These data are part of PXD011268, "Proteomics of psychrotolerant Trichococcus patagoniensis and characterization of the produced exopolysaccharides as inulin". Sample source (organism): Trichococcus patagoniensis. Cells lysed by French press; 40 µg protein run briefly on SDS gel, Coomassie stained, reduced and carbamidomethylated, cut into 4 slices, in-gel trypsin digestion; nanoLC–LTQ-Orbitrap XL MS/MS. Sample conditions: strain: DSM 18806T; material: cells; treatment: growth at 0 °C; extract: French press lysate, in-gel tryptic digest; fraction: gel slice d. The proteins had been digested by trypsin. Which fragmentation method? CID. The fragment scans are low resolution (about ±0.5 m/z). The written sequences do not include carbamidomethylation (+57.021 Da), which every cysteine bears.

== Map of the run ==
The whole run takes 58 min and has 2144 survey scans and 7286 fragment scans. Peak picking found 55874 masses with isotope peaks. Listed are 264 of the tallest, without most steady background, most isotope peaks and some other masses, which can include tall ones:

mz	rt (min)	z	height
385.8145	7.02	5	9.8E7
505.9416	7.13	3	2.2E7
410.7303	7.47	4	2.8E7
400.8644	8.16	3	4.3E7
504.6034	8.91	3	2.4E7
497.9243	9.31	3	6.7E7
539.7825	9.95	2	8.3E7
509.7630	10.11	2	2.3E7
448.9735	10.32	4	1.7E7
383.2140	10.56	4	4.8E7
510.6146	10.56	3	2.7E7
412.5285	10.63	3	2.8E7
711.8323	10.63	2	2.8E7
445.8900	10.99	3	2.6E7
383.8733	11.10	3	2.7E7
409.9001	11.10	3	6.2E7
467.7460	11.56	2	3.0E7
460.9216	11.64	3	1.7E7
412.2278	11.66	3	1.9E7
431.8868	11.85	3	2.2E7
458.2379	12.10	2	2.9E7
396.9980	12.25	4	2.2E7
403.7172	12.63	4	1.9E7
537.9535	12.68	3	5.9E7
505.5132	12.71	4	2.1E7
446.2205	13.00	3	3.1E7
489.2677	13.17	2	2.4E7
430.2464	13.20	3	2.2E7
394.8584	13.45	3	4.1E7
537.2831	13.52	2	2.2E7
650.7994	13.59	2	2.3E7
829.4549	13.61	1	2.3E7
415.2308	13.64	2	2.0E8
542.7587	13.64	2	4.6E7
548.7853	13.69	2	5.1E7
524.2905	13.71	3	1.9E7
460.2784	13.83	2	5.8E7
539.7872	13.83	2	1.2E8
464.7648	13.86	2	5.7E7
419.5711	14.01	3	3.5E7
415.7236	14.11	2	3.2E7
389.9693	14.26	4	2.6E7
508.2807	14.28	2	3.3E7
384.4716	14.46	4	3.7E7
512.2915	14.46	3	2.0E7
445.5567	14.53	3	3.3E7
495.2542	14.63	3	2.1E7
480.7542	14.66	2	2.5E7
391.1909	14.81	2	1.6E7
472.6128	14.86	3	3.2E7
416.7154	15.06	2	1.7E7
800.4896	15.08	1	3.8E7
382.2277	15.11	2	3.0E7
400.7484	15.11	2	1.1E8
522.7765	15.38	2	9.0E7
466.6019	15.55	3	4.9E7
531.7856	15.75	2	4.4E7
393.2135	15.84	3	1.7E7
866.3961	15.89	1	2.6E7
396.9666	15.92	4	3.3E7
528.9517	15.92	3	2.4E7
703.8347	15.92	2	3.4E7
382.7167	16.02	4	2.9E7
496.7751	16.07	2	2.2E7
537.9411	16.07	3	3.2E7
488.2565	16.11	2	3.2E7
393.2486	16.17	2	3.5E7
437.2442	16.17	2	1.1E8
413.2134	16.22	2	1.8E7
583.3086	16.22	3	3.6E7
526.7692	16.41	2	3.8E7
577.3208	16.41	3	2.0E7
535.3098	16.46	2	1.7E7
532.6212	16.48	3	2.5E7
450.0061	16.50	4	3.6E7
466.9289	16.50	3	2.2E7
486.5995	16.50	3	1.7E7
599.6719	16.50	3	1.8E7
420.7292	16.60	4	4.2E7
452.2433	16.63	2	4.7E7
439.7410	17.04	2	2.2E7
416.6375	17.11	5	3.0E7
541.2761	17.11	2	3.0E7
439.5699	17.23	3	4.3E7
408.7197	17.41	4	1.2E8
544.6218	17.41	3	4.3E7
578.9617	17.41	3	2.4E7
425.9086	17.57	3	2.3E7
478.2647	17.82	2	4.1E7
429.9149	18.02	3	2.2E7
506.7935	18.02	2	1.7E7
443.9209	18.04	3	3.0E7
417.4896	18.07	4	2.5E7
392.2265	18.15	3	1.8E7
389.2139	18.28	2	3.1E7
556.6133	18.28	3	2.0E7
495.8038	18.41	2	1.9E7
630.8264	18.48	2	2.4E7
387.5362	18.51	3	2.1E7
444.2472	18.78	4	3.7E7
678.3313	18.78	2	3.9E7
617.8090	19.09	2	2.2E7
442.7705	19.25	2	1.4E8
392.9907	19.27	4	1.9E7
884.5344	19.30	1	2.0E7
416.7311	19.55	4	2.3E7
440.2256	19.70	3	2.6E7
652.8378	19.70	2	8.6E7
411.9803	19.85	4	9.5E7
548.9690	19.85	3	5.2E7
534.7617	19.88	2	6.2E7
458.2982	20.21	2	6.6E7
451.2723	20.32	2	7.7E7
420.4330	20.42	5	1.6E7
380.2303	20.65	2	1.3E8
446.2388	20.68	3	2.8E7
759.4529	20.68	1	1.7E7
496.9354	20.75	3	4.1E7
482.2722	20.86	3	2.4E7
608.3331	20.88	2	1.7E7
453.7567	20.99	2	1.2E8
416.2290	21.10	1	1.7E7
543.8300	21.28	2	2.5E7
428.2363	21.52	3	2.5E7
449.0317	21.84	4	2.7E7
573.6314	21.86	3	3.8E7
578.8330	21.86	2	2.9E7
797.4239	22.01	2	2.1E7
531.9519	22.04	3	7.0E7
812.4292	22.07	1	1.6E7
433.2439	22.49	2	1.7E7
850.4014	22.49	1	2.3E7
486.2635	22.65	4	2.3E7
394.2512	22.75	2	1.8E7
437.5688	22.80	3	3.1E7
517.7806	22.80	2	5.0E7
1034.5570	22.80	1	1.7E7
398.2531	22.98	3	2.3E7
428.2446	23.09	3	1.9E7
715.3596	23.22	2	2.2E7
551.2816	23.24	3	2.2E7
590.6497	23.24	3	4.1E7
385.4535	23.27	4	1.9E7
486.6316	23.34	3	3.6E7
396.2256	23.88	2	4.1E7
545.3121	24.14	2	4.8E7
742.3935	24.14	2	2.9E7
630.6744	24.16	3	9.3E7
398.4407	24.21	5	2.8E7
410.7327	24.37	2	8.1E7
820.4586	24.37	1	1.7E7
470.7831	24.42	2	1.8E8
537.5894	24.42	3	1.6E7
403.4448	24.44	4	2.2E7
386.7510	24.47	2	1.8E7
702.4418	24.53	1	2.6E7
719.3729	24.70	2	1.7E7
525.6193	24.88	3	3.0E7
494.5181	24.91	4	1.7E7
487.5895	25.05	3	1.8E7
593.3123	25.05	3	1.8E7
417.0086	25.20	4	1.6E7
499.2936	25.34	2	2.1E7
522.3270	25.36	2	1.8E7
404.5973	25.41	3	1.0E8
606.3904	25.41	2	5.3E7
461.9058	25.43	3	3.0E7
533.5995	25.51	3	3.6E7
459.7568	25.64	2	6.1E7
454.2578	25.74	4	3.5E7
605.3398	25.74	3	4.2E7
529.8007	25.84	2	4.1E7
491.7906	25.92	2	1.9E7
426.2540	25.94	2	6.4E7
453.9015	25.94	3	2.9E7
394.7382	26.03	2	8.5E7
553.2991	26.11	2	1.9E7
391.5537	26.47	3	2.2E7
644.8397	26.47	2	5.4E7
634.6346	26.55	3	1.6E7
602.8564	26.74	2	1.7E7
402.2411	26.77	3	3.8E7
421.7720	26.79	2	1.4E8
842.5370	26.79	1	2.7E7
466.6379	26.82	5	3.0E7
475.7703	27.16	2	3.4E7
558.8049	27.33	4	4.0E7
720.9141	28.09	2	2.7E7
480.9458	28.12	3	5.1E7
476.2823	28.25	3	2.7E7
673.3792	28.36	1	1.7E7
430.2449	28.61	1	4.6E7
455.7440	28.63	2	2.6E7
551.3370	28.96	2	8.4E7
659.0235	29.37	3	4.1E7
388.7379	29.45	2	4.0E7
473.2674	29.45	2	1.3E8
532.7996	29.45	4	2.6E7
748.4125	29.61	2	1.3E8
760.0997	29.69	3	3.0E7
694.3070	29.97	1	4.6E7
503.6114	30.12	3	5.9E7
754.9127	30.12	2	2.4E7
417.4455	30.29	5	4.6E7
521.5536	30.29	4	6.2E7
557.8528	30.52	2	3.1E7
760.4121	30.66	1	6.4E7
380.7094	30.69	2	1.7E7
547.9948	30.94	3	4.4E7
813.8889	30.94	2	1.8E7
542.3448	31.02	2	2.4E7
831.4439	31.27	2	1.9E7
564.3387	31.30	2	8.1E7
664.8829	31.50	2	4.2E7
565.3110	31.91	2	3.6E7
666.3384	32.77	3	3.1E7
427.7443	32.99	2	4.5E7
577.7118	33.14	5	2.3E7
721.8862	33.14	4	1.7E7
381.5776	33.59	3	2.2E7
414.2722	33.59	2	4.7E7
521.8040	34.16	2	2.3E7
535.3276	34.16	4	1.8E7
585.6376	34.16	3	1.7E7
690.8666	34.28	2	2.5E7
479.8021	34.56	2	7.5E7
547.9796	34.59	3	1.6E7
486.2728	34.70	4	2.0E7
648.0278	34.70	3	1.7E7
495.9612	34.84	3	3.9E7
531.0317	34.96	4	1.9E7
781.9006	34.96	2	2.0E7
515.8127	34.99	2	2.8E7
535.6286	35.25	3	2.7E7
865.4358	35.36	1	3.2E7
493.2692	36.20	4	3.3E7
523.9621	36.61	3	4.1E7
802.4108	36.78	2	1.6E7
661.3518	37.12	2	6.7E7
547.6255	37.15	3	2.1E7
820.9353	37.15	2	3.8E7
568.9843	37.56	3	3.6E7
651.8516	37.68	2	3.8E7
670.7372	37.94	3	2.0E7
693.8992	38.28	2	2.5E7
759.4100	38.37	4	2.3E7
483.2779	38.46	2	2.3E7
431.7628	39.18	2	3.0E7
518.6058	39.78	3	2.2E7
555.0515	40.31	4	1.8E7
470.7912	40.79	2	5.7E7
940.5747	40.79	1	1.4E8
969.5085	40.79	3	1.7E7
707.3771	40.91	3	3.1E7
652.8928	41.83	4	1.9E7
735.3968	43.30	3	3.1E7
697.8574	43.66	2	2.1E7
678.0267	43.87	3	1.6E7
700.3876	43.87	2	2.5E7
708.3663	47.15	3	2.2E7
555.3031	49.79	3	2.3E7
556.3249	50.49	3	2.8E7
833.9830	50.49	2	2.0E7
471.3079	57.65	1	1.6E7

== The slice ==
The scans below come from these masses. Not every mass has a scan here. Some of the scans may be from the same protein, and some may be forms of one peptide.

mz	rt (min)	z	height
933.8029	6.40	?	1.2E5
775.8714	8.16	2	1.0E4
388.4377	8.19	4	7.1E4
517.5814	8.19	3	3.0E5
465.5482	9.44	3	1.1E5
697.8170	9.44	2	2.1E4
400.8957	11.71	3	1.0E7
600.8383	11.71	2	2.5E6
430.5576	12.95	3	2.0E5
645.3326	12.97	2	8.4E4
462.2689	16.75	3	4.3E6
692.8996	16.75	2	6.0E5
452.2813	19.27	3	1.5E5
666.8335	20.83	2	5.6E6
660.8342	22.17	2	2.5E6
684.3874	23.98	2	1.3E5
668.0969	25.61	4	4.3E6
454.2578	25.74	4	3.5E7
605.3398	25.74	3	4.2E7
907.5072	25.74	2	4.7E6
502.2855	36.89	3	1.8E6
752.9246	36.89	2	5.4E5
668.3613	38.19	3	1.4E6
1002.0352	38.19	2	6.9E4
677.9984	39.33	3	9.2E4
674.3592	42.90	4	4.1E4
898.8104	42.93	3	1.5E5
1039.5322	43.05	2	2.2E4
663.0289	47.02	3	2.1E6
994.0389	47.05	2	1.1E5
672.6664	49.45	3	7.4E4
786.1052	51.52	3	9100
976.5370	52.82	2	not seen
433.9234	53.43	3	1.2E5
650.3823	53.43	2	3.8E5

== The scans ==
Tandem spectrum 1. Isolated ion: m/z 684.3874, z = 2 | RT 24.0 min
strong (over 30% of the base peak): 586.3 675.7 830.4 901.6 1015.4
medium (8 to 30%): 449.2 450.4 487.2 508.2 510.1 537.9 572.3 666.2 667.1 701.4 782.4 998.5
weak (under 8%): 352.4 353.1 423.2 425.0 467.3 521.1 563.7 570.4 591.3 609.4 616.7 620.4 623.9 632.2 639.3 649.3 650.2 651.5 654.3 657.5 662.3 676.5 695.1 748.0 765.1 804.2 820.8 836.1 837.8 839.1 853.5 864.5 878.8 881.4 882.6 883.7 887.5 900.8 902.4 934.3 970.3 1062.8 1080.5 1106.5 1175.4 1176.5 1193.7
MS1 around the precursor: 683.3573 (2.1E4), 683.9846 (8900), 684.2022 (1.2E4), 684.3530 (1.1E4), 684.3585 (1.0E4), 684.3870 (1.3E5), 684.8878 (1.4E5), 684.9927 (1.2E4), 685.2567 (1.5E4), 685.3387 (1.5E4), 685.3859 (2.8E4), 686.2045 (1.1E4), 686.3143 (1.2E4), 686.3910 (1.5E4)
ID: (-17.03)-QLKNAEDVAKLR [99%]
Source protein: Small ribosomal subunit protein uS5 (rpsE, A0A2T5IP79)
Explained peaks: 353.1 -> b3 | 449.2 -> b4-H2O | 467.3 -> b4 | 487.2 -> y4 | 508.2 -> y9++ | 510.1 -> a5 | 521.1 -> b5-NH3 | 572.3 -> y10++ | 586.3 -> y5 | 649.3 -> b6-H2O | 667.1 -> b6 | 675.7 -> precursor-H2O++ | 701.4 -> y6 | 782.4 -> b7 | 830.4 -> y7 | 881.4 -> b8 | 901.6 -> y8 | 902.4 -> y8 isotope | 934.3 -> b9-H2O | 998.5 -> y9-NH3 | 1015.4 -> y9 | 1080.5 -> b10 | 1176.5 -> b11-NH3 | 1193.7 -> b11

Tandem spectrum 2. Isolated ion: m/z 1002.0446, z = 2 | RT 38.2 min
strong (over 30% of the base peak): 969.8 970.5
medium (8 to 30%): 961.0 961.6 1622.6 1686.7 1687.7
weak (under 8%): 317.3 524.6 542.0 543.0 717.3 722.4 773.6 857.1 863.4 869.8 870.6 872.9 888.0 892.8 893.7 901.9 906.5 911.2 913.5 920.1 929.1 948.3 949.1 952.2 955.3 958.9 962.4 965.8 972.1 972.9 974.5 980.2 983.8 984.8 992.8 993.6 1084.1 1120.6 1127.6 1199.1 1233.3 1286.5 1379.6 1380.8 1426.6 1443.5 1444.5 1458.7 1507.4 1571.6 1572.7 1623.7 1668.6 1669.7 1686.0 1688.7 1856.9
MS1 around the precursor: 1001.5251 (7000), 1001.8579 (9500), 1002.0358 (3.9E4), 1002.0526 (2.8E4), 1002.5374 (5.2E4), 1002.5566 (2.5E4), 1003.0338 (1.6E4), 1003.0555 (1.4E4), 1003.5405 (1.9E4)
ID: SLGSNTPINM(+15.99)VRATIDGLK [99%]
Source protein: Small ribosomal subunit protein uS5 (rpsE, A0A2T5IP79)
Explained peaks: 722.4 -> y13++ | 901.9 -> y17++ | 929.1 -> b18++ | 992.8 -> precursor-H2O++ | 1233.3 -> y11 | 1286.5 -> b12 | 1443.5 -> y13 | 1444.5 -> y13 isotope | 1571.6 -> b15 | 1686.7 -> b16 | 1687.7 -> b16 isotope | 1856.9 -> b18

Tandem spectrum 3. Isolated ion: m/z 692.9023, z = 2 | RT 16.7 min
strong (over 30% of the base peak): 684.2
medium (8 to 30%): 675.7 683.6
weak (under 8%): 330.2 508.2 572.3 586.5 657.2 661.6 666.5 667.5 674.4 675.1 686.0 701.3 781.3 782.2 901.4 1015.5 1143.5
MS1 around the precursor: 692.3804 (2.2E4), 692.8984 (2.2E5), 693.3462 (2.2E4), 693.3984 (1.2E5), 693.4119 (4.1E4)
Against scan 1, the neutral mass is about 17.03 Da heavier. Recurring here: scan 1's y5, y9 and y10++.
ID: QLKNAEDVAKLR [90%]
Source protein: Small ribosomal subunit protein uS5 (rpsE, A0A2T5IP79)
Explained peaks: 572.3 -> y10++ | 586.5 -> y5 | 683.6 -> precursor-H2O++ | 781.3 -> b7-H2O | 782.2 -> b7-NH3 | 1015.5 -> y9 | 1143.5 -> y10

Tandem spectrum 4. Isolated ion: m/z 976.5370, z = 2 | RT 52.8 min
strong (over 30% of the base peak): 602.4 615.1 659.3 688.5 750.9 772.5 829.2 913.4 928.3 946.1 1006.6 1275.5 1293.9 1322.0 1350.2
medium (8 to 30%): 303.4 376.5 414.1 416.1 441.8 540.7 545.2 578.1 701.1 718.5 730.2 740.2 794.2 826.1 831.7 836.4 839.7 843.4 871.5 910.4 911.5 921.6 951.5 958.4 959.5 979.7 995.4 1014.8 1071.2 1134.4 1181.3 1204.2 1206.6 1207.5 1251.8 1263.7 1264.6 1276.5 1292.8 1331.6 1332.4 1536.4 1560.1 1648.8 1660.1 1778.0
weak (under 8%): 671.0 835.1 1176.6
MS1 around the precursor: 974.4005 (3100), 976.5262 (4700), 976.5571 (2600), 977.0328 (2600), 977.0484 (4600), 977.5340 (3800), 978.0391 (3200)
ID: IVDFLTGTVYAIGGEIQR [99%]
Source protein: Cell division protein SepF (sepF, A0A2T5IR44)
Explained peaks: 545.2 -> y4 | 602.4 -> y5 | 659.3 -> y6 | 718.5 -> a7 | 772.5 -> y7 | 843.4 -> y8 | 1006.6 -> y9 | 1206.6 -> y11 | 1207.5 -> y11 isotope | 1263.7 -> y12 | 1264.6 -> y12 isotope | 1293.9 -> b12 | 1778.0 -> b17

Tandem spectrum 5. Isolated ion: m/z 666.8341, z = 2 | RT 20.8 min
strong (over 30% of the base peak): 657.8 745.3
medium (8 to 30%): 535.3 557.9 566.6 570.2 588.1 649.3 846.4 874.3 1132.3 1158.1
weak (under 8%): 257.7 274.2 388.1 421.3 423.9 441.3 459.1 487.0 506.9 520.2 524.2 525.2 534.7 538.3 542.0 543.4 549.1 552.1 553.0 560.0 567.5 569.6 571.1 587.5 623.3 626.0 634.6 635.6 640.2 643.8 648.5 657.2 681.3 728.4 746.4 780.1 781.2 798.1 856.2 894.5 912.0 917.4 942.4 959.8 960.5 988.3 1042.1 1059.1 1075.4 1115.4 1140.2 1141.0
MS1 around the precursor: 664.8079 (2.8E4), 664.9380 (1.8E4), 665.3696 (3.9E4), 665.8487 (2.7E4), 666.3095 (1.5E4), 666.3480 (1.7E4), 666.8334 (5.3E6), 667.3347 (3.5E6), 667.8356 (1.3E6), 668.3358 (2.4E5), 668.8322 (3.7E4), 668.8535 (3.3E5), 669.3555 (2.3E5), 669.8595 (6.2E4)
ID: SLGSNT(+27.99)PINM(+15.99)VR [70%] / SLGS(+27.99)NTPINM(+15.99)VR [20%]
Source protein: Small ribosomal subunit protein uS5 (rpsE, A0A2T5IP79)
Explained peaks (first sequence): 274.2 -> y2 | 421.3 -> y3 | 441.3 -> b5-H2O | 459.1 -> b5 | 535.3 -> y4 | 557.9 -> y10-H2O++ | 566.6 -> y10++ | 570.2 -> b6-H2O | 588.1 -> b6 | 657.2 -> a7 | 657.8 -> precursor-H2O++ | 745.3 -> y6 | 746.4 -> y6 isotope | 798.1 -> b8 | 856.2 -> y7-H2O | 874.3 -> y7 | 988.3 -> y8 | 1075.4 -> y9 | 1132.3 -> y10

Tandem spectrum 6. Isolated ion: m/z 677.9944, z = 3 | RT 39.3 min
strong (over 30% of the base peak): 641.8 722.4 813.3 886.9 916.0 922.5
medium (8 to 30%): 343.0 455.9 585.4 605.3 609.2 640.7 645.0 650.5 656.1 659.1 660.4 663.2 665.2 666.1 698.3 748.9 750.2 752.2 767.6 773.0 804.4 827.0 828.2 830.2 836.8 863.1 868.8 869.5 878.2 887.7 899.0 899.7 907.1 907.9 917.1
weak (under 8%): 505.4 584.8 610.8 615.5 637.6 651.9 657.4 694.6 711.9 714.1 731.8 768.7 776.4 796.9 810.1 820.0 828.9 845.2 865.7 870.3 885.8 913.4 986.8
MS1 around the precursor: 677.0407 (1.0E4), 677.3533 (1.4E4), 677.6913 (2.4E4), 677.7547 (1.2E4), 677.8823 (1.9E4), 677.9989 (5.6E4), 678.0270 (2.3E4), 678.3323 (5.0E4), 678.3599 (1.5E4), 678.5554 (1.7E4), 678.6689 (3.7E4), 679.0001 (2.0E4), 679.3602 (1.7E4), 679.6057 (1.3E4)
ID: STAFETLICKEM(+15.99)ETVTR [99%]
Source protein: Glucitol operon activator protein GutM (C8U37_11153, A0A2T5IJG7)
Explained peaks: 505.4 -> y8++ | 585.4 -> y9++ | 605.3 -> y5 | 640.7 -> b11++ | 641.8 -> y10++ | 698.3 -> y11++ | 748.9 -> y12++ | 750.2 -> b7 | 752.2 -> y6 | 813.3 -> y13++ | 886.9 -> y14++ | 922.5 -> y15++

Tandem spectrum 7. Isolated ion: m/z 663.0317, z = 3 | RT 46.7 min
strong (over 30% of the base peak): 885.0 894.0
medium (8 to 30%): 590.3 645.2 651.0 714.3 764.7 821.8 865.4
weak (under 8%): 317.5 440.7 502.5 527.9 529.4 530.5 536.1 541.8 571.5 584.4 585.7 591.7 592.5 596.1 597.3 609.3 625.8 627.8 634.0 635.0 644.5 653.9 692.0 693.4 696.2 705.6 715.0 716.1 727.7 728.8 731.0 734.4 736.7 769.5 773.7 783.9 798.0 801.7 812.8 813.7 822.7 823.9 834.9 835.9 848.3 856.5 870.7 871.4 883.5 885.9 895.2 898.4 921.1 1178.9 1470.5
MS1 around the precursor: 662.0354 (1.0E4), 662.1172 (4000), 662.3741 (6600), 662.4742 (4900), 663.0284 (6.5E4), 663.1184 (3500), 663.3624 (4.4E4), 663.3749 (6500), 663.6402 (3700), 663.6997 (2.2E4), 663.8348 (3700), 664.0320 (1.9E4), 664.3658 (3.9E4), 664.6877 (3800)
Compared with scan 2, the neutral mass is about 16.00 Da lighter. Moved by the same mass, divided by the ion's charge: that scan's b18++ to 921.1, y13++ to 714.3, y17++ to 894.0.
ID: SLGSNTPINMVRATIDGLK [90%]
Source protein: Small ribosomal subunit protein uS5 (rpsE, A0A2T5IP79)
Explained peaks: 590.3 -> y17-H2O+++ | 609.3 -> y11++ | 714.3 -> y13++ | 764.7 -> y14++ | 821.8 -> y15++ | 835.9 -> b16++ | 865.4 -> y16++ | 885.0 -> y17-H2O++ | 894.0 -> y17++ | 921.1 -> b18++

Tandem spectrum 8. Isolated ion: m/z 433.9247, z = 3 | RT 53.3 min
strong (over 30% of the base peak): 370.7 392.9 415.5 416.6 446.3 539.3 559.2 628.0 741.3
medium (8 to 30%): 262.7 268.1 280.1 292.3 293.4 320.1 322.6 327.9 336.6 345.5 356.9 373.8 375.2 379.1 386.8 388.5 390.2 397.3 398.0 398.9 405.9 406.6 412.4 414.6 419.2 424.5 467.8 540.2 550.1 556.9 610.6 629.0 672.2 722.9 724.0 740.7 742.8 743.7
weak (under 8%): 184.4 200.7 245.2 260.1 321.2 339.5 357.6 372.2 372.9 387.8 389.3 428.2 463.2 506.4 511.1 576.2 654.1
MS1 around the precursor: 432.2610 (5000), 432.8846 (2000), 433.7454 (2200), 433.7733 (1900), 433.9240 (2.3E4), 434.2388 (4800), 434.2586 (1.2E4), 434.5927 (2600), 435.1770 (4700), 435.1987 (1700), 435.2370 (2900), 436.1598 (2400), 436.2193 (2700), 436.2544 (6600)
ID: SLNIEAIIADIK [99%]
Source protein: Large ribosomal subunit protein bL12 (rplL, A0A2T5IJF2)
Explained peaks: 260.1 -> y2 | 336.6 -> y6++ | 372.2 -> y7++ | 375.2 -> y3 | 446.3 -> y4 | 463.2 -> b9++ | 539.3 -> b5-H2O | 559.2 -> y5 | 628.0 -> b6 | 629.0 -> b6 isotope | 672.2 -> y6 | 741.3 -> b7

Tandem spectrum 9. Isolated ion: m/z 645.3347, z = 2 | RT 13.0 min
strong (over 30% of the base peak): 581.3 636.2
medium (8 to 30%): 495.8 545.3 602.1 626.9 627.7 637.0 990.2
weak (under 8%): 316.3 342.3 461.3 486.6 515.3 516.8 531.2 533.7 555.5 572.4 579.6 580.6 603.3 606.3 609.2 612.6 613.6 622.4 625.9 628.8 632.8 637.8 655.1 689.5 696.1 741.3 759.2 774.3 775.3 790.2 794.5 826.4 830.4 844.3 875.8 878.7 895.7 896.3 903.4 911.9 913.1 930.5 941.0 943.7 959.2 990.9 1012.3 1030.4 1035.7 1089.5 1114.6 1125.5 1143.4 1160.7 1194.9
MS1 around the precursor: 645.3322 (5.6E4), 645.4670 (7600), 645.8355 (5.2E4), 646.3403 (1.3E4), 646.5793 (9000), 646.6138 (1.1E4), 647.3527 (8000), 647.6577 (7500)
ID: EAVSKEDAEALK [99%]
Source protein: Large ribosomal subunit protein bL12 (rplL, A0A2T5IJF2)
Explained peaks: 495.8 -> y9++ | 515.3 -> b5 | 531.2 -> y5 | 545.3 -> y10++ | 581.3 -> y11++ | 636.2 -> precursor-H2O++ | 741.3 -> b7-H2O | 759.2 -> b7 | 775.3 -> y7 | 830.4 -> b8 | 903.4 -> y8 | 959.2 -> b9 | 990.2 -> y9 | 1030.4 -> b10 | 1089.5 -> y10

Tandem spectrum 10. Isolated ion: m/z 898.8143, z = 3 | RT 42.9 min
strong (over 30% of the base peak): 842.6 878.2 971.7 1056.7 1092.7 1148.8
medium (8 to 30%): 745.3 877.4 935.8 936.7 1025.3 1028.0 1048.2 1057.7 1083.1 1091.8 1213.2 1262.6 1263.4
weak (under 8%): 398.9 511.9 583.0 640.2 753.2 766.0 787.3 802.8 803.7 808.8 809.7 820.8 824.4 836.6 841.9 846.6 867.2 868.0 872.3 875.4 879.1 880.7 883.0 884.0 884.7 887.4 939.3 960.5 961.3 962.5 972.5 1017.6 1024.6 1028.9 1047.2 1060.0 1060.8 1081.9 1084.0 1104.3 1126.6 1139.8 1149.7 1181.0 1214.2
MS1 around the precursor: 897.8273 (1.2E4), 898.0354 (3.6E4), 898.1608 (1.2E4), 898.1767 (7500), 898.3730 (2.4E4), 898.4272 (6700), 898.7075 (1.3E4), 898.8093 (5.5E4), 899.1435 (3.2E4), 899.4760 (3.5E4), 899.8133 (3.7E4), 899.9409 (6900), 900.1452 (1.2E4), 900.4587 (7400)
ID: AVVELAGIADITSKSLGSNTPINM(+15.99)VR, carrying a sodium ion in place of a proton (+21.982 Da) at an undetermined site [90%]
Source protein: Small ribosomal subunit protein uS5 (rpsE, A0A2T5IP79)
Explained peaks: 640.2 -> b7 | 745.3 -> y6 | 842.6 -> y24+++ | 935.8 -> y17++ | 960.5 -> y8 | 961.3 -> b10 | 962.5 -> b10 isotope | 971.7 -> y18++ | 1028.0 -> y19++ | 1056.7 -> y20++ | 1083.1 -> y21-H2O++ | 1091.8 -> y21++ | 1148.8 -> y22++ | 1213.2 -> y23++ | 1262.6 -> b13 or y24++

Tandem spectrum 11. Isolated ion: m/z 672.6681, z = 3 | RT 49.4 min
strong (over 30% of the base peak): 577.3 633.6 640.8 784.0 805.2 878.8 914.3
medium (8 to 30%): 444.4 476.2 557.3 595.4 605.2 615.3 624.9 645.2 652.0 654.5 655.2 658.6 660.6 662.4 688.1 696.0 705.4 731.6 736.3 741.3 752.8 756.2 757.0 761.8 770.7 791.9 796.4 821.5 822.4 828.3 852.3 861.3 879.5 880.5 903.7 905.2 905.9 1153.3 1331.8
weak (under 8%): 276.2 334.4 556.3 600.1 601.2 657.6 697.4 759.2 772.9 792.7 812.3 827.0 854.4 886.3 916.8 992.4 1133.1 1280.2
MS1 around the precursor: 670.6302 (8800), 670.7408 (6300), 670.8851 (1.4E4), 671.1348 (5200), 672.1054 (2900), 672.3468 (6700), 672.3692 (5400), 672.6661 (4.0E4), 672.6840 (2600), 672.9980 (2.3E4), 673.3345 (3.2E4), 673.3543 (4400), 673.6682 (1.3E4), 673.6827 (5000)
Against scan 6, this peptide measures about 15.98 Da lighter. The peaks in common include that scan's b11++ and y5. Moved by the same mass, divided by the ion's charge: scan 6's y6 to 736.3, y9++ to 577.3, y10++ to 633.6, y12++ to 741.3, y13++ to 805.2.
ID: STAFETLICKEMETVTR [99%]
Source protein: Glucitol operon activator protein GutM (C8U37_11153, A0A2T5IJG7)
Explained peaks: 276.2 -> y2 | 476.2 -> y4 | 577.3 -> y9++ | 605.2 -> y5 | 624.9 -> y10-H2O++ | 633.6 -> y10++ | 640.8 -> b11++ | 697.4 -> b12-H2O++ | 736.3 -> y6 | 741.3 -> y12++ | 761.8 -> b13-H2O++ | 770.7 -> b13++ | 796.4 -> y13-H2O++ | 805.2 -> y13++ | 812.3 -> b14-H2O++ | 821.5 -> b14++ | 878.8 -> y14++ | 914.3 -> y15++ | 1153.3 -> y9

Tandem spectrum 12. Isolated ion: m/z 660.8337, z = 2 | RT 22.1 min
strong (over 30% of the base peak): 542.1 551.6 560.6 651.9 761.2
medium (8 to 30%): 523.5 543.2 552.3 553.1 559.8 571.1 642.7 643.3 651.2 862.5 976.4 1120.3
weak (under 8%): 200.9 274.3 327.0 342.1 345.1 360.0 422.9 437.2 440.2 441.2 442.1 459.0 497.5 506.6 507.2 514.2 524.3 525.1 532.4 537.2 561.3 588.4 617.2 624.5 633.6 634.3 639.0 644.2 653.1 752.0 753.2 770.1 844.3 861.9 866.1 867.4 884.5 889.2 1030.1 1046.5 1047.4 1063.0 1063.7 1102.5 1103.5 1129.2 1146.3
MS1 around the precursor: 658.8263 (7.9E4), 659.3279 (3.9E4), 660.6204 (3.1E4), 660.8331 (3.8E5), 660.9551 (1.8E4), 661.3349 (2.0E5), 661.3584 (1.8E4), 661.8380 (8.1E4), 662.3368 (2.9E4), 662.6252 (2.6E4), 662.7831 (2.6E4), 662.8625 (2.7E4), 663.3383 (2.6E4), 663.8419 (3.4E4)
ID: SLGSNTPINM(+31.99)VR [90%]
Source protein: Small ribosomal subunit protein uS5 (rpsE, A0A2T5IP79)
Explained peaks: 200.9 -> b2 | 327.0 -> b4-H2O | 345.1 -> b4 | 437.2 -> y3 | 441.2 -> b5-H2O | 459.0 -> b5 | 542.1 -> b6-H2O | 551.6 -> y10-H2O++ | 560.6 -> y10++ | 651.9 -> precursor-H2O++ | 761.2 -> y6 | 844.3 -> y7-H2O | 862.5 -> y7 | 867.4 -> b9-NH3 | 884.5 -> b9 | 976.4 -> y8 | 1046.5 -> y9-NH3 | 1047.4 -> b10 | 1102.5 -> y10-H2O | 1120.3 -> y10

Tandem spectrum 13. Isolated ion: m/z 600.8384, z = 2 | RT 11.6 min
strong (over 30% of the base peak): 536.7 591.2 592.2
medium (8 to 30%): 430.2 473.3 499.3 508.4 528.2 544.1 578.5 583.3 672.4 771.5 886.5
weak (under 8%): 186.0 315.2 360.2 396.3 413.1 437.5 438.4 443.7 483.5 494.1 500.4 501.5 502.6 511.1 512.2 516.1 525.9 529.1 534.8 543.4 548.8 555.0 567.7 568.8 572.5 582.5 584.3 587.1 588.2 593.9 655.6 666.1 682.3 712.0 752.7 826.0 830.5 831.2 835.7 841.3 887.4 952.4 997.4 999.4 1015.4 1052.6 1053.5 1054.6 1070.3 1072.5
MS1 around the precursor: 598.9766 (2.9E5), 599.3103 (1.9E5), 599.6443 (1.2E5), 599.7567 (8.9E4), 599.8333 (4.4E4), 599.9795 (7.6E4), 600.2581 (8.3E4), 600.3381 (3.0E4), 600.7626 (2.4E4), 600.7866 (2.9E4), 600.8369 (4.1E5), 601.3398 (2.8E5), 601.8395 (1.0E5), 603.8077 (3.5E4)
ID: NAEDVAKLRGK [99%]
Source protein: Small ribosomal subunit protein uS5 (rpsE, A0A2T5IP79)
Explained peaks: 315.2 -> b3 | 360.2 -> y3 | 413.1 -> b4-NH3 | 430.2 -> b4 | 443.7 -> y8++ | 473.3 -> y4 | 499.3 -> b9++ or y9-H2O++ | 508.4 -> y9++ | 544.1 -> y10++ | 583.3 -> b6-NH3 | 592.2 -> precursor-H2O++ | 672.4 -> y6 | 771.5 -> y7 | 886.5 -> y8 | 887.4 -> y8 isotope

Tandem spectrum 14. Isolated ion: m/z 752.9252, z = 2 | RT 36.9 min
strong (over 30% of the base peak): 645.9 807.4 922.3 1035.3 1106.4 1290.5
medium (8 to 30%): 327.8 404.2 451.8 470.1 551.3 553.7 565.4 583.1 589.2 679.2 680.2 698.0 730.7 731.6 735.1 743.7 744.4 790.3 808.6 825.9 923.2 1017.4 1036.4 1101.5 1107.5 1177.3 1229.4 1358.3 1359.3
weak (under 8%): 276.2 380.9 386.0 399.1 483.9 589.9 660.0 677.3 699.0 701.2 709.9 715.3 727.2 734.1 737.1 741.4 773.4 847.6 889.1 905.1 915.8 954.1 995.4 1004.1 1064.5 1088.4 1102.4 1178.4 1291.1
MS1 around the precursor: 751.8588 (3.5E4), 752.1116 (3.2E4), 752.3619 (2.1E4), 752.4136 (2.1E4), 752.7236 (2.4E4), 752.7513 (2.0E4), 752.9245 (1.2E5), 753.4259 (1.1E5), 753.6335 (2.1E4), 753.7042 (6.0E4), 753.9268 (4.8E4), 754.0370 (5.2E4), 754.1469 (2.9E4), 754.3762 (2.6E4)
ID: TILAALDQKFQEK [99%]
Source protein: Sensory transduction regulator (C8U37_1268, A0A2T5IAC9)
Explained peaks: 276.2 -> y2 | 327.8 -> b3 | 380.9 -> b4-H2O | 386.0 -> y3-H2O | 399.1 -> b4 | 404.2 -> y6++ or y3 | 470.1 -> b5 | 551.3 -> y4 or b10++ | 553.7 -> y9++ | 583.1 -> b6 | 589.2 -> y10++ | 645.9 -> y11++ | 679.2 -> y5 | 680.2 -> b7-H2O | 698.0 -> b7 | 699.0 -> b7 isotope | 743.7 -> precursor-H2O++ | 790.3 -> y6-NH3 | 807.4 -> y6 | 922.3 -> y7 | 923.2 -> y7 isotope | 1017.4 -> y8-H2O | 1035.3 -> y8 | 1036.4 -> y8 isotope | 1088.4 -> y9-H2O | 1101.5 -> b10 | 1102.4 -> b10 isotope | 1106.4 -> y9 | 1107.5 -> y9 isotope | 1177.3 -> y10 | 1178.4 -> y10 isotope | 1229.4 -> b11 | 1290.5 -> y11 | 1358.3 -> b12 | 1359.3 -> b12 isotope

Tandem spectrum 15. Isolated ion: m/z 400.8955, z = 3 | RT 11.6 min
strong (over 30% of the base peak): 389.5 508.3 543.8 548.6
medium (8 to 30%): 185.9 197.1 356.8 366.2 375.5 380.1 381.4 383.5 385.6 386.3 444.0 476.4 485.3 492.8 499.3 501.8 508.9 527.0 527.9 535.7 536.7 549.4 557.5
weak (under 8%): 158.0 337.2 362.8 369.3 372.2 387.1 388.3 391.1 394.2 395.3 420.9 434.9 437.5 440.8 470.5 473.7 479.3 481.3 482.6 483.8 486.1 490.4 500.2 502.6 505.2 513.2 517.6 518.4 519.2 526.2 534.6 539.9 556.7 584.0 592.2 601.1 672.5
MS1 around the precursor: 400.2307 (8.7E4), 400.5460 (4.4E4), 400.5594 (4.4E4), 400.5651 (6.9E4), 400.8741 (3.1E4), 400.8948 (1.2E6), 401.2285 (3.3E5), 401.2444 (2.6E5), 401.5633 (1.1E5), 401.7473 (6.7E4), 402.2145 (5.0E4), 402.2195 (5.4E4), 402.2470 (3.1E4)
Same neutral mass as scan 13, in a different charge state and at about the same time. Recurring here: that scan's y6, y8++, y9++ and y10++.
ID: NAEDVAKLRGK [99%]
Source protein: Small ribosomal subunit protein uS5 (rpsE, A0A2T5IP79)
Explained peaks: 386.3 -> y7++ | 444.0 -> y8++ | 499.3 -> b9++ or y9-H2O++ | 508.3 -> y9++ | 543.8 -> y10++ | 672.5 -> y6

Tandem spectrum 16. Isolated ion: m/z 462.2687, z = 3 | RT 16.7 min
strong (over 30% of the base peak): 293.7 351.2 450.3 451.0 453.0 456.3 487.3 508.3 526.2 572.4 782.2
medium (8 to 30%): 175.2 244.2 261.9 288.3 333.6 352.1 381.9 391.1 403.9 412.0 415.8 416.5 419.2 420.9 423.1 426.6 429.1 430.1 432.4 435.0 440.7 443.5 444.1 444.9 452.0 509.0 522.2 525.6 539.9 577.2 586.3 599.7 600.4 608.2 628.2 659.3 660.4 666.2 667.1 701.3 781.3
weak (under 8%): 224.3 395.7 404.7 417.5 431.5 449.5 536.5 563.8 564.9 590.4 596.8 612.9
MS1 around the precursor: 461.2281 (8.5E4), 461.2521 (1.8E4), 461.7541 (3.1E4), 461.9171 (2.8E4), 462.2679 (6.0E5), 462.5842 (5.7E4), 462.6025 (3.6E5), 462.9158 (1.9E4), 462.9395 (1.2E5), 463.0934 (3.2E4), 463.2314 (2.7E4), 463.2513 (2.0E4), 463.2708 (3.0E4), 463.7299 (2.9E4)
Against scan 1, this peptide measures about 17.02 Da heavier. Recurring here: scan 1's y4, y5, y6, y9++ and y10++.
ID: QLKNAEDVAKLR [99%]
Source protein: Small ribosomal subunit protein uS5 (rpsE, A0A2T5IP79)
Explained peaks: 175.2 -> y1 | 288.3 -> y2 | 293.7 -> y5++ | 351.2 -> y6++ | 415.8 -> y7++ | 451.0 -> y8++ | 456.3 -> precursor-H2O+++ | 487.3 -> y4 | 508.3 -> y9++ | 572.4 -> y10++ | 586.3 -> y5 | 596.8 -> b11-H2O++ | 701.3 -> y6

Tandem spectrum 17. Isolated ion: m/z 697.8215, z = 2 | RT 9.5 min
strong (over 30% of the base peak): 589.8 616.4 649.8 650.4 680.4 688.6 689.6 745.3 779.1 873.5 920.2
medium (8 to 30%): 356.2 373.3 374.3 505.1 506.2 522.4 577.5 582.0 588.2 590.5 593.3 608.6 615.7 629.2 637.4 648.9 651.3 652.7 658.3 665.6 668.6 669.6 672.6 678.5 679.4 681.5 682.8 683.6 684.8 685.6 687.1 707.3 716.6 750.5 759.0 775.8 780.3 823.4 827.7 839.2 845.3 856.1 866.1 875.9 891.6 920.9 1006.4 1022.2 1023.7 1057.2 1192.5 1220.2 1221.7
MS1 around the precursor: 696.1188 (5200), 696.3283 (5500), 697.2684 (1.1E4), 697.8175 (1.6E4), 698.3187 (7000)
ID: SERNEEGAPSYR [99%]
Source protein: Cell division protein SepF (sepF, A0A2T5IR44)
Explained peaks: 356.2 -> b3-NH3 | 373.3 -> b3 | 522.4 -> y4 | 589.8 -> y10++ | 593.3 -> y5 | 616.4 -> b5 | 650.4 -> y6 | 651.3 -> y6 isotope | 688.6 -> precursor-H2O++ | 745.3 -> b6 | 779.1 -> y7 | 780.3 -> y7 isotope | 873.5 -> b8

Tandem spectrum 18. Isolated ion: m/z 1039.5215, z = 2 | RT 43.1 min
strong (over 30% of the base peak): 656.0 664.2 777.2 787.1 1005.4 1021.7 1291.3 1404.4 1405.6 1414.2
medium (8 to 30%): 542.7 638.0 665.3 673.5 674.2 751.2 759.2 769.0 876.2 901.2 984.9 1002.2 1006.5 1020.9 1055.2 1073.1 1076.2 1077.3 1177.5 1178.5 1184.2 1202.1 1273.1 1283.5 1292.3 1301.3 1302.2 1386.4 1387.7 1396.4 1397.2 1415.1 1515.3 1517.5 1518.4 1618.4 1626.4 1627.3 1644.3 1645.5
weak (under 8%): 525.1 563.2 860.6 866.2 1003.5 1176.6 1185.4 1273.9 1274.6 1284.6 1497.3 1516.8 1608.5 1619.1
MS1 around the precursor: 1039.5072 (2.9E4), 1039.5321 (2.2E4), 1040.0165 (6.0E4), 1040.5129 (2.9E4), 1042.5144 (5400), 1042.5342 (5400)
ID: DGGETTILNTAEVITESEAK [99%]
Source protein: Uncharacterized protein YpmB (C8U37_10781, A0A2T5ILM2)
Explained peaks: 563.2 -> y5 | 656.0 -> b7-H2O | 664.2 -> y6 | 665.3 -> y6 isotope | 674.2 -> b7 | 769.0 -> b8-H2O | 777.2 -> y7 | 787.1 -> b8 | 860.6 -> y16++ | 876.2 -> y8 | 901.2 -> b9 | 1002.2 -> b10 | 1005.4 -> y9 | 1006.5 -> y9 isotope | 1055.2 -> b11-H2O | 1073.1 -> b11 | 1076.2 -> y10 | 1077.3 -> y10 isotope | 1177.5 -> y11 | 1178.5 -> y11 isotope | 1184.2 -> b12-H2O | 1202.1 -> b12 | 1283.5 -> b13-H2O | 1284.6 -> b13-H2O isotope | 1291.3 -> y12 | 1292.3 -> y12 isotope | 1301.3 -> b13 | 1302.2 -> b13 isotope | 1386.4 -> y13-H2O or a14 | 1396.4 -> b14-H2O | 1397.2 -> b14-H2O isotope | 1404.4 -> y13 | 1405.6 -> y13 isotope | 1497.3 -> b15-H2O | 1517.5 -> y14 | 1518.4 -> y14 isotope | 1618.4 -> y15 | 1626.4 -> b16-H2O | 1627.3 -> b16-H2O isotope

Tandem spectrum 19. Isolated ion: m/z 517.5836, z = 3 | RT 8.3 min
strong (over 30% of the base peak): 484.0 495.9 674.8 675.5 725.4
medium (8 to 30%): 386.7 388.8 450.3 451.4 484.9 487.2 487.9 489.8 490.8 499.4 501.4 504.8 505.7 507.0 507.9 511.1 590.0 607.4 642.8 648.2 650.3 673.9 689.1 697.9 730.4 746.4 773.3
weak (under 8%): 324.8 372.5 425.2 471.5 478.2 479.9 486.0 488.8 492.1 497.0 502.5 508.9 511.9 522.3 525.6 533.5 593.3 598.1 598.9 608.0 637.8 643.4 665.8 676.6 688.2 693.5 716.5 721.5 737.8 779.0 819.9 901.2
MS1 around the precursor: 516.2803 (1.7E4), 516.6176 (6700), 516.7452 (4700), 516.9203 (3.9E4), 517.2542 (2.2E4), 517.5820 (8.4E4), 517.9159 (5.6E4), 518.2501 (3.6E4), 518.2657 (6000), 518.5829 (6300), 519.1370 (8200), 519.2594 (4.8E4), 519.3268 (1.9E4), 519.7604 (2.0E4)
Relative to scan 17, the neutral mass is about 156.10 Da heavier. Recurring here: that scan's y4, y5, y6 and y10++.
ID: RSERNEEGAPSYR [99%]
Source protein: Cell division protein SepF (sepF, A0A2T5IR44)
Explained peaks: 386.7 -> b6++ | 425.2 -> y3 | 451.4 -> b7++ | 479.9 -> b8++ | 522.3 -> y4 | 590.0 -> y10++ | 593.3 -> y5 | 607.4 -> b11++ | 643.4 -> b5 | 650.3 -> y6 | 689.1 -> b12++ or y12-H2O++ | 697.9 -> y12++

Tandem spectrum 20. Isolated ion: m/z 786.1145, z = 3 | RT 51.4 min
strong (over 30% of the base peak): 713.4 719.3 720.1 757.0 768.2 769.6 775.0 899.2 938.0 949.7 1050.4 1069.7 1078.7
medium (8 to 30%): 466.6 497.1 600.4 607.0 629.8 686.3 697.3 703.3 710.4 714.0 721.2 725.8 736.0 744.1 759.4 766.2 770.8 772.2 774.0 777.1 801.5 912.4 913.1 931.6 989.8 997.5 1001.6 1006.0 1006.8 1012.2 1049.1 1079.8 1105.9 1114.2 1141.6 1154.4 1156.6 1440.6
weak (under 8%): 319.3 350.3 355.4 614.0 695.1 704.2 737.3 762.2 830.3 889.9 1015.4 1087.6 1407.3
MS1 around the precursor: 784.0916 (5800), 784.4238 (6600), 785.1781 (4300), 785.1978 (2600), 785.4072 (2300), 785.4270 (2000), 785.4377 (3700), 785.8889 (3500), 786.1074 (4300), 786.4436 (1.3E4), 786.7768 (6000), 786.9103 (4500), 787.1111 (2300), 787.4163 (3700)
Against scan 7, this peptide measures about 369.25 Da heavier. Moved by the same mass, divided by the ion's charge: scan 7's b18++ to 1105.9 (b21++ here), y13++ to 899.2 (y16++ here), y14++ to 949.7 (y17++ here), y15++ to 1006.8 (y18++ here), y16++ to 1050.4 (y19++ here).
ID: SLGSNTPINMVRATIDGLKQLK [99%]
Source protein: Small ribosomal subunit protein uS5 (rpsE, A0A2T5IP79)
Explained peaks: 686.3 -> y6 | 769.6 -> b15-H2O++ | 801.5 -> y7 | 889.9 -> y16-H2O++ | 899.2 -> y16++ | 949.7 -> y17++ | 1006.8 -> y18++ | 1015.4 -> b10 | 1049.1 -> b20++ | 1050.4 -> y19++ | 1069.7 -> y20-H2O++ or y10-NH3 | 1078.7 -> y20++ | 1105.9 -> b21++

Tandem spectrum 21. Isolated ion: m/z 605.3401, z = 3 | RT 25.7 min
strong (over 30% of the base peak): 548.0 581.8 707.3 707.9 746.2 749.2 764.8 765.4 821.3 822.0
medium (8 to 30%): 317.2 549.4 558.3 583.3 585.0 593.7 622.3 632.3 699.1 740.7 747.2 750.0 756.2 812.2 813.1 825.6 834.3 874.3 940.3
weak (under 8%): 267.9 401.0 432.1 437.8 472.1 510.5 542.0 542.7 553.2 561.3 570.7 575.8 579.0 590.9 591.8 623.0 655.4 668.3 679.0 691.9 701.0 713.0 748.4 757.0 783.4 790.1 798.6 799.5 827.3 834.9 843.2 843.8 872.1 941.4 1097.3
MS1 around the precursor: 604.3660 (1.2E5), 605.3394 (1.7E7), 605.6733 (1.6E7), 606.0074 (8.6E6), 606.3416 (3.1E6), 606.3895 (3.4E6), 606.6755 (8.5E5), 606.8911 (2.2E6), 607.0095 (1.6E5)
ID: ATIDGLKQLKNAEDVAK [99%]
Source protein: Small ribosomal subunit protein uS5 (rpsE, A0A2T5IP79)
Explained peaks: 317.2 -> y3 | 401.0 -> b4 | 432.1 -> y4 | 437.8 -> y8++ | 548.0 -> y15+++ | 549.4 -> y10-H2O++ | 553.2 -> b6-H2O | 558.3 -> y10++ | 561.3 -> y5 | 581.8 -> y16+++ | 583.3 -> b11-NH3++ or b11-H2O++ | 591.8 -> b11++ | 622.3 -> y11++ | 632.3 -> y6 | 679.0 -> y12++ | 691.9 -> b13++ | 699.1 -> b7 or y13-NH3++ | 707.3 -> y13++ | 740.7 -> b14-H2O++ or b14-NH3++ | 746.2 -> y7 | 747.2 -> y7 isotope | 749.2 -> b14++ | 764.8 -> y14++ | 821.3 -> y15++ | 827.3 -> b8 | 834.3 -> b16++ | 872.1 -> y16++ | 874.3 -> y8 | 940.3 -> b9 | 941.4 -> b9 isotope

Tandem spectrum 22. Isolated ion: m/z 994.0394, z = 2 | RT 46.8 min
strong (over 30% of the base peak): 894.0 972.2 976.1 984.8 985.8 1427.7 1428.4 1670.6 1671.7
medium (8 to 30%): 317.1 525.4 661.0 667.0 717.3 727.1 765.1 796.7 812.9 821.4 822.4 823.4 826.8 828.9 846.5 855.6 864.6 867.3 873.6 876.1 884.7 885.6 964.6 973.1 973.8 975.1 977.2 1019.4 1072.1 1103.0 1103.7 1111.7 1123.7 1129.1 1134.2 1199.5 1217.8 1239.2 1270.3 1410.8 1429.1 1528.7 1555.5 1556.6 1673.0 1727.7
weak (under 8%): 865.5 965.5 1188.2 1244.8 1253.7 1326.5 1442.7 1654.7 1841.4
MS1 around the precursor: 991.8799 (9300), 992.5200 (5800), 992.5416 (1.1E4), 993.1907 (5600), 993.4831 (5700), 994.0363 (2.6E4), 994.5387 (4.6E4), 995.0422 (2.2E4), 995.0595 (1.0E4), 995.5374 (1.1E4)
Relative to scan 2, the neutral mass is about 16.01 Da lighter. Shifted by that mass, divided by the ion's charge: scan 2's b12 to 1270.3, b15 to 1555.5, b16 to 1670.6, y13 to 1427.7, y17++ to 894.0.
ID: SLGSNTPINMVRATIDGLK [99%]
Source protein: Small ribosomal subunit protein uS5 (rpsE, A0A2T5IP79)
Explained peaks: 317.1 -> y3 | 717.3 -> y7 | 765.1 -> y14++ | 812.9 -> y15-H2O++ | 867.3 -> b9-NH3 | 894.0 -> y17++ | 972.2 -> y9 | 973.1 -> y9 isotope | 984.8 -> precursor-H2O++ | 985.8 -> precursor-NH3++ | 1199.5 -> y11-H2O | 1270.3 -> b12 | 1427.7 -> y13 | 1442.7 -> b14 | 1528.7 -> y14 | 1555.5 -> b15 | 1556.6 -> b15 isotope | 1670.6 -> b16 | 1671.7 -> b16 isotope | 1727.7 -> b17

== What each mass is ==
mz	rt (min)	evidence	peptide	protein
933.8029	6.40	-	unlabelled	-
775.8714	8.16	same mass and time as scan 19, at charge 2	RSERNEEGAPSYR	sepF
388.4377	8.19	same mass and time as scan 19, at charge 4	RSERNEEGAPSYR	sepF
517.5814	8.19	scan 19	RSERNEEGAPSYR	sepF
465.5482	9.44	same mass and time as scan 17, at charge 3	SERNEEGAPSYR	sepF
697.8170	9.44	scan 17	SERNEEGAPSYR	sepF
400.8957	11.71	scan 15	NAEDVAKLRGK	rpsE
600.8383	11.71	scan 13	NAEDVAKLRGK	rpsE
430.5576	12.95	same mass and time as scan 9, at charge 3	EAVSKEDAEALK	rplL
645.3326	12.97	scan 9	EAVSKEDAEALK	rplL
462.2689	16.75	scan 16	QLKNAEDVAKLR	rpsE
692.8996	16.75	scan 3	QLKNAEDVAKLR	rpsE
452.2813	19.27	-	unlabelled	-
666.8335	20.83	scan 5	SLGSNT(+27.99)PINM(+15.99)VR (site uncertain)	rpsE
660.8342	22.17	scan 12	SLGSNTPINM(+31.99)VR	rpsE
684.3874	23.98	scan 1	(-17.03)-QLKNAEDVAKLR	rpsE
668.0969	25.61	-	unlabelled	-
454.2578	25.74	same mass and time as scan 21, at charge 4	ATIDGLKQLKNAEDVAK	rpsE
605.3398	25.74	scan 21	ATIDGLKQLKNAEDVAK	rpsE
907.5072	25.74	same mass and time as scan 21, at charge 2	ATIDGLKQLKNAEDVAK	rpsE
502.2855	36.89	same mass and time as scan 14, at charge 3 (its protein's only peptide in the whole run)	TILAALDQKFQEK	Sensory transduction regulator (A0A2T5IAC9) (rests on one peptide)
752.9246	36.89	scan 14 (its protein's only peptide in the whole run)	TILAALDQKFQEK	Sensory transduction regulator (A0A2T5IAC9) (rests on one peptide)
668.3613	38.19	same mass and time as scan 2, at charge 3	SLGSNTPINM(+15.99)VRATIDGLK	rpsE
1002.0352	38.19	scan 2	SLGSNTPINM(+15.99)VRATIDGLK	rpsE
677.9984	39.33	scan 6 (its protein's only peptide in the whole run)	STAFETLICKEM(+15.99)ETVTR	Glucitol operon activator protein GutM (A0A2T5IJG7) (rests on one peptide)
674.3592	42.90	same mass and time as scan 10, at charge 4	AVVELAGIADITSKSLGSNTPINM(+15.99)VR with a sodium ion in place of a proton (+21.982 Da) (unlocalised)	rpsE
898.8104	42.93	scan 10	AVVELAGIADITSKSLGSNTPINM(+15.99)VR with a sodium ion in place of a proton (+21.982 Da); the site is not settled	rpsE
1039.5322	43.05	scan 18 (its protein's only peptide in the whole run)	DGGETTILNTAEVITESEAK	Uncharacterized protein YpmB (A0A2T5ILM2) (rests on one peptide)
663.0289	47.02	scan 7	SLGSNTPINMVRATIDGLK	rpsE
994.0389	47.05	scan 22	SLGSNTPINMVRATIDGLK	rpsE
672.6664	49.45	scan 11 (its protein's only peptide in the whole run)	STAFETLICKEMETVTR	Glucitol operon activator protein GutM (A0A2T5IJG7) (rests on one peptide)
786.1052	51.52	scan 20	SLGSNTPINMVRATIDGLKQLK	rpsE
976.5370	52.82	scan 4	IVDFLTGTVYAIGGEIQR	sepF
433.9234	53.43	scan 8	SLNIEAIIADIK	rplL
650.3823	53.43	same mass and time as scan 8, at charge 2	SLNIEAIIADIK	rplL

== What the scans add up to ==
- Scans 1, 2, 3, 5, 7, 10, 12, 13, 15, 16, 20, 21 and 22: 7 peptides of Small ribosomal subunit protein uS5 (rpsE, A0A2T5IP79). These scans cover residues 113-159 of its 166 residues.
- Scans 4, 17 and 19: 3 peptides of Cell division protein SepF (sepF, A0A2T5IR44). These scans cover residues 34-46 and 110-127 of its 157 residues.
- Scans 8 and 9: 2 peptides of Large ribosomal subunit protein bL12 (rplL, A0A2T5IJF2). These scans cover residues 2-13 and 97-108 of its 121 residues.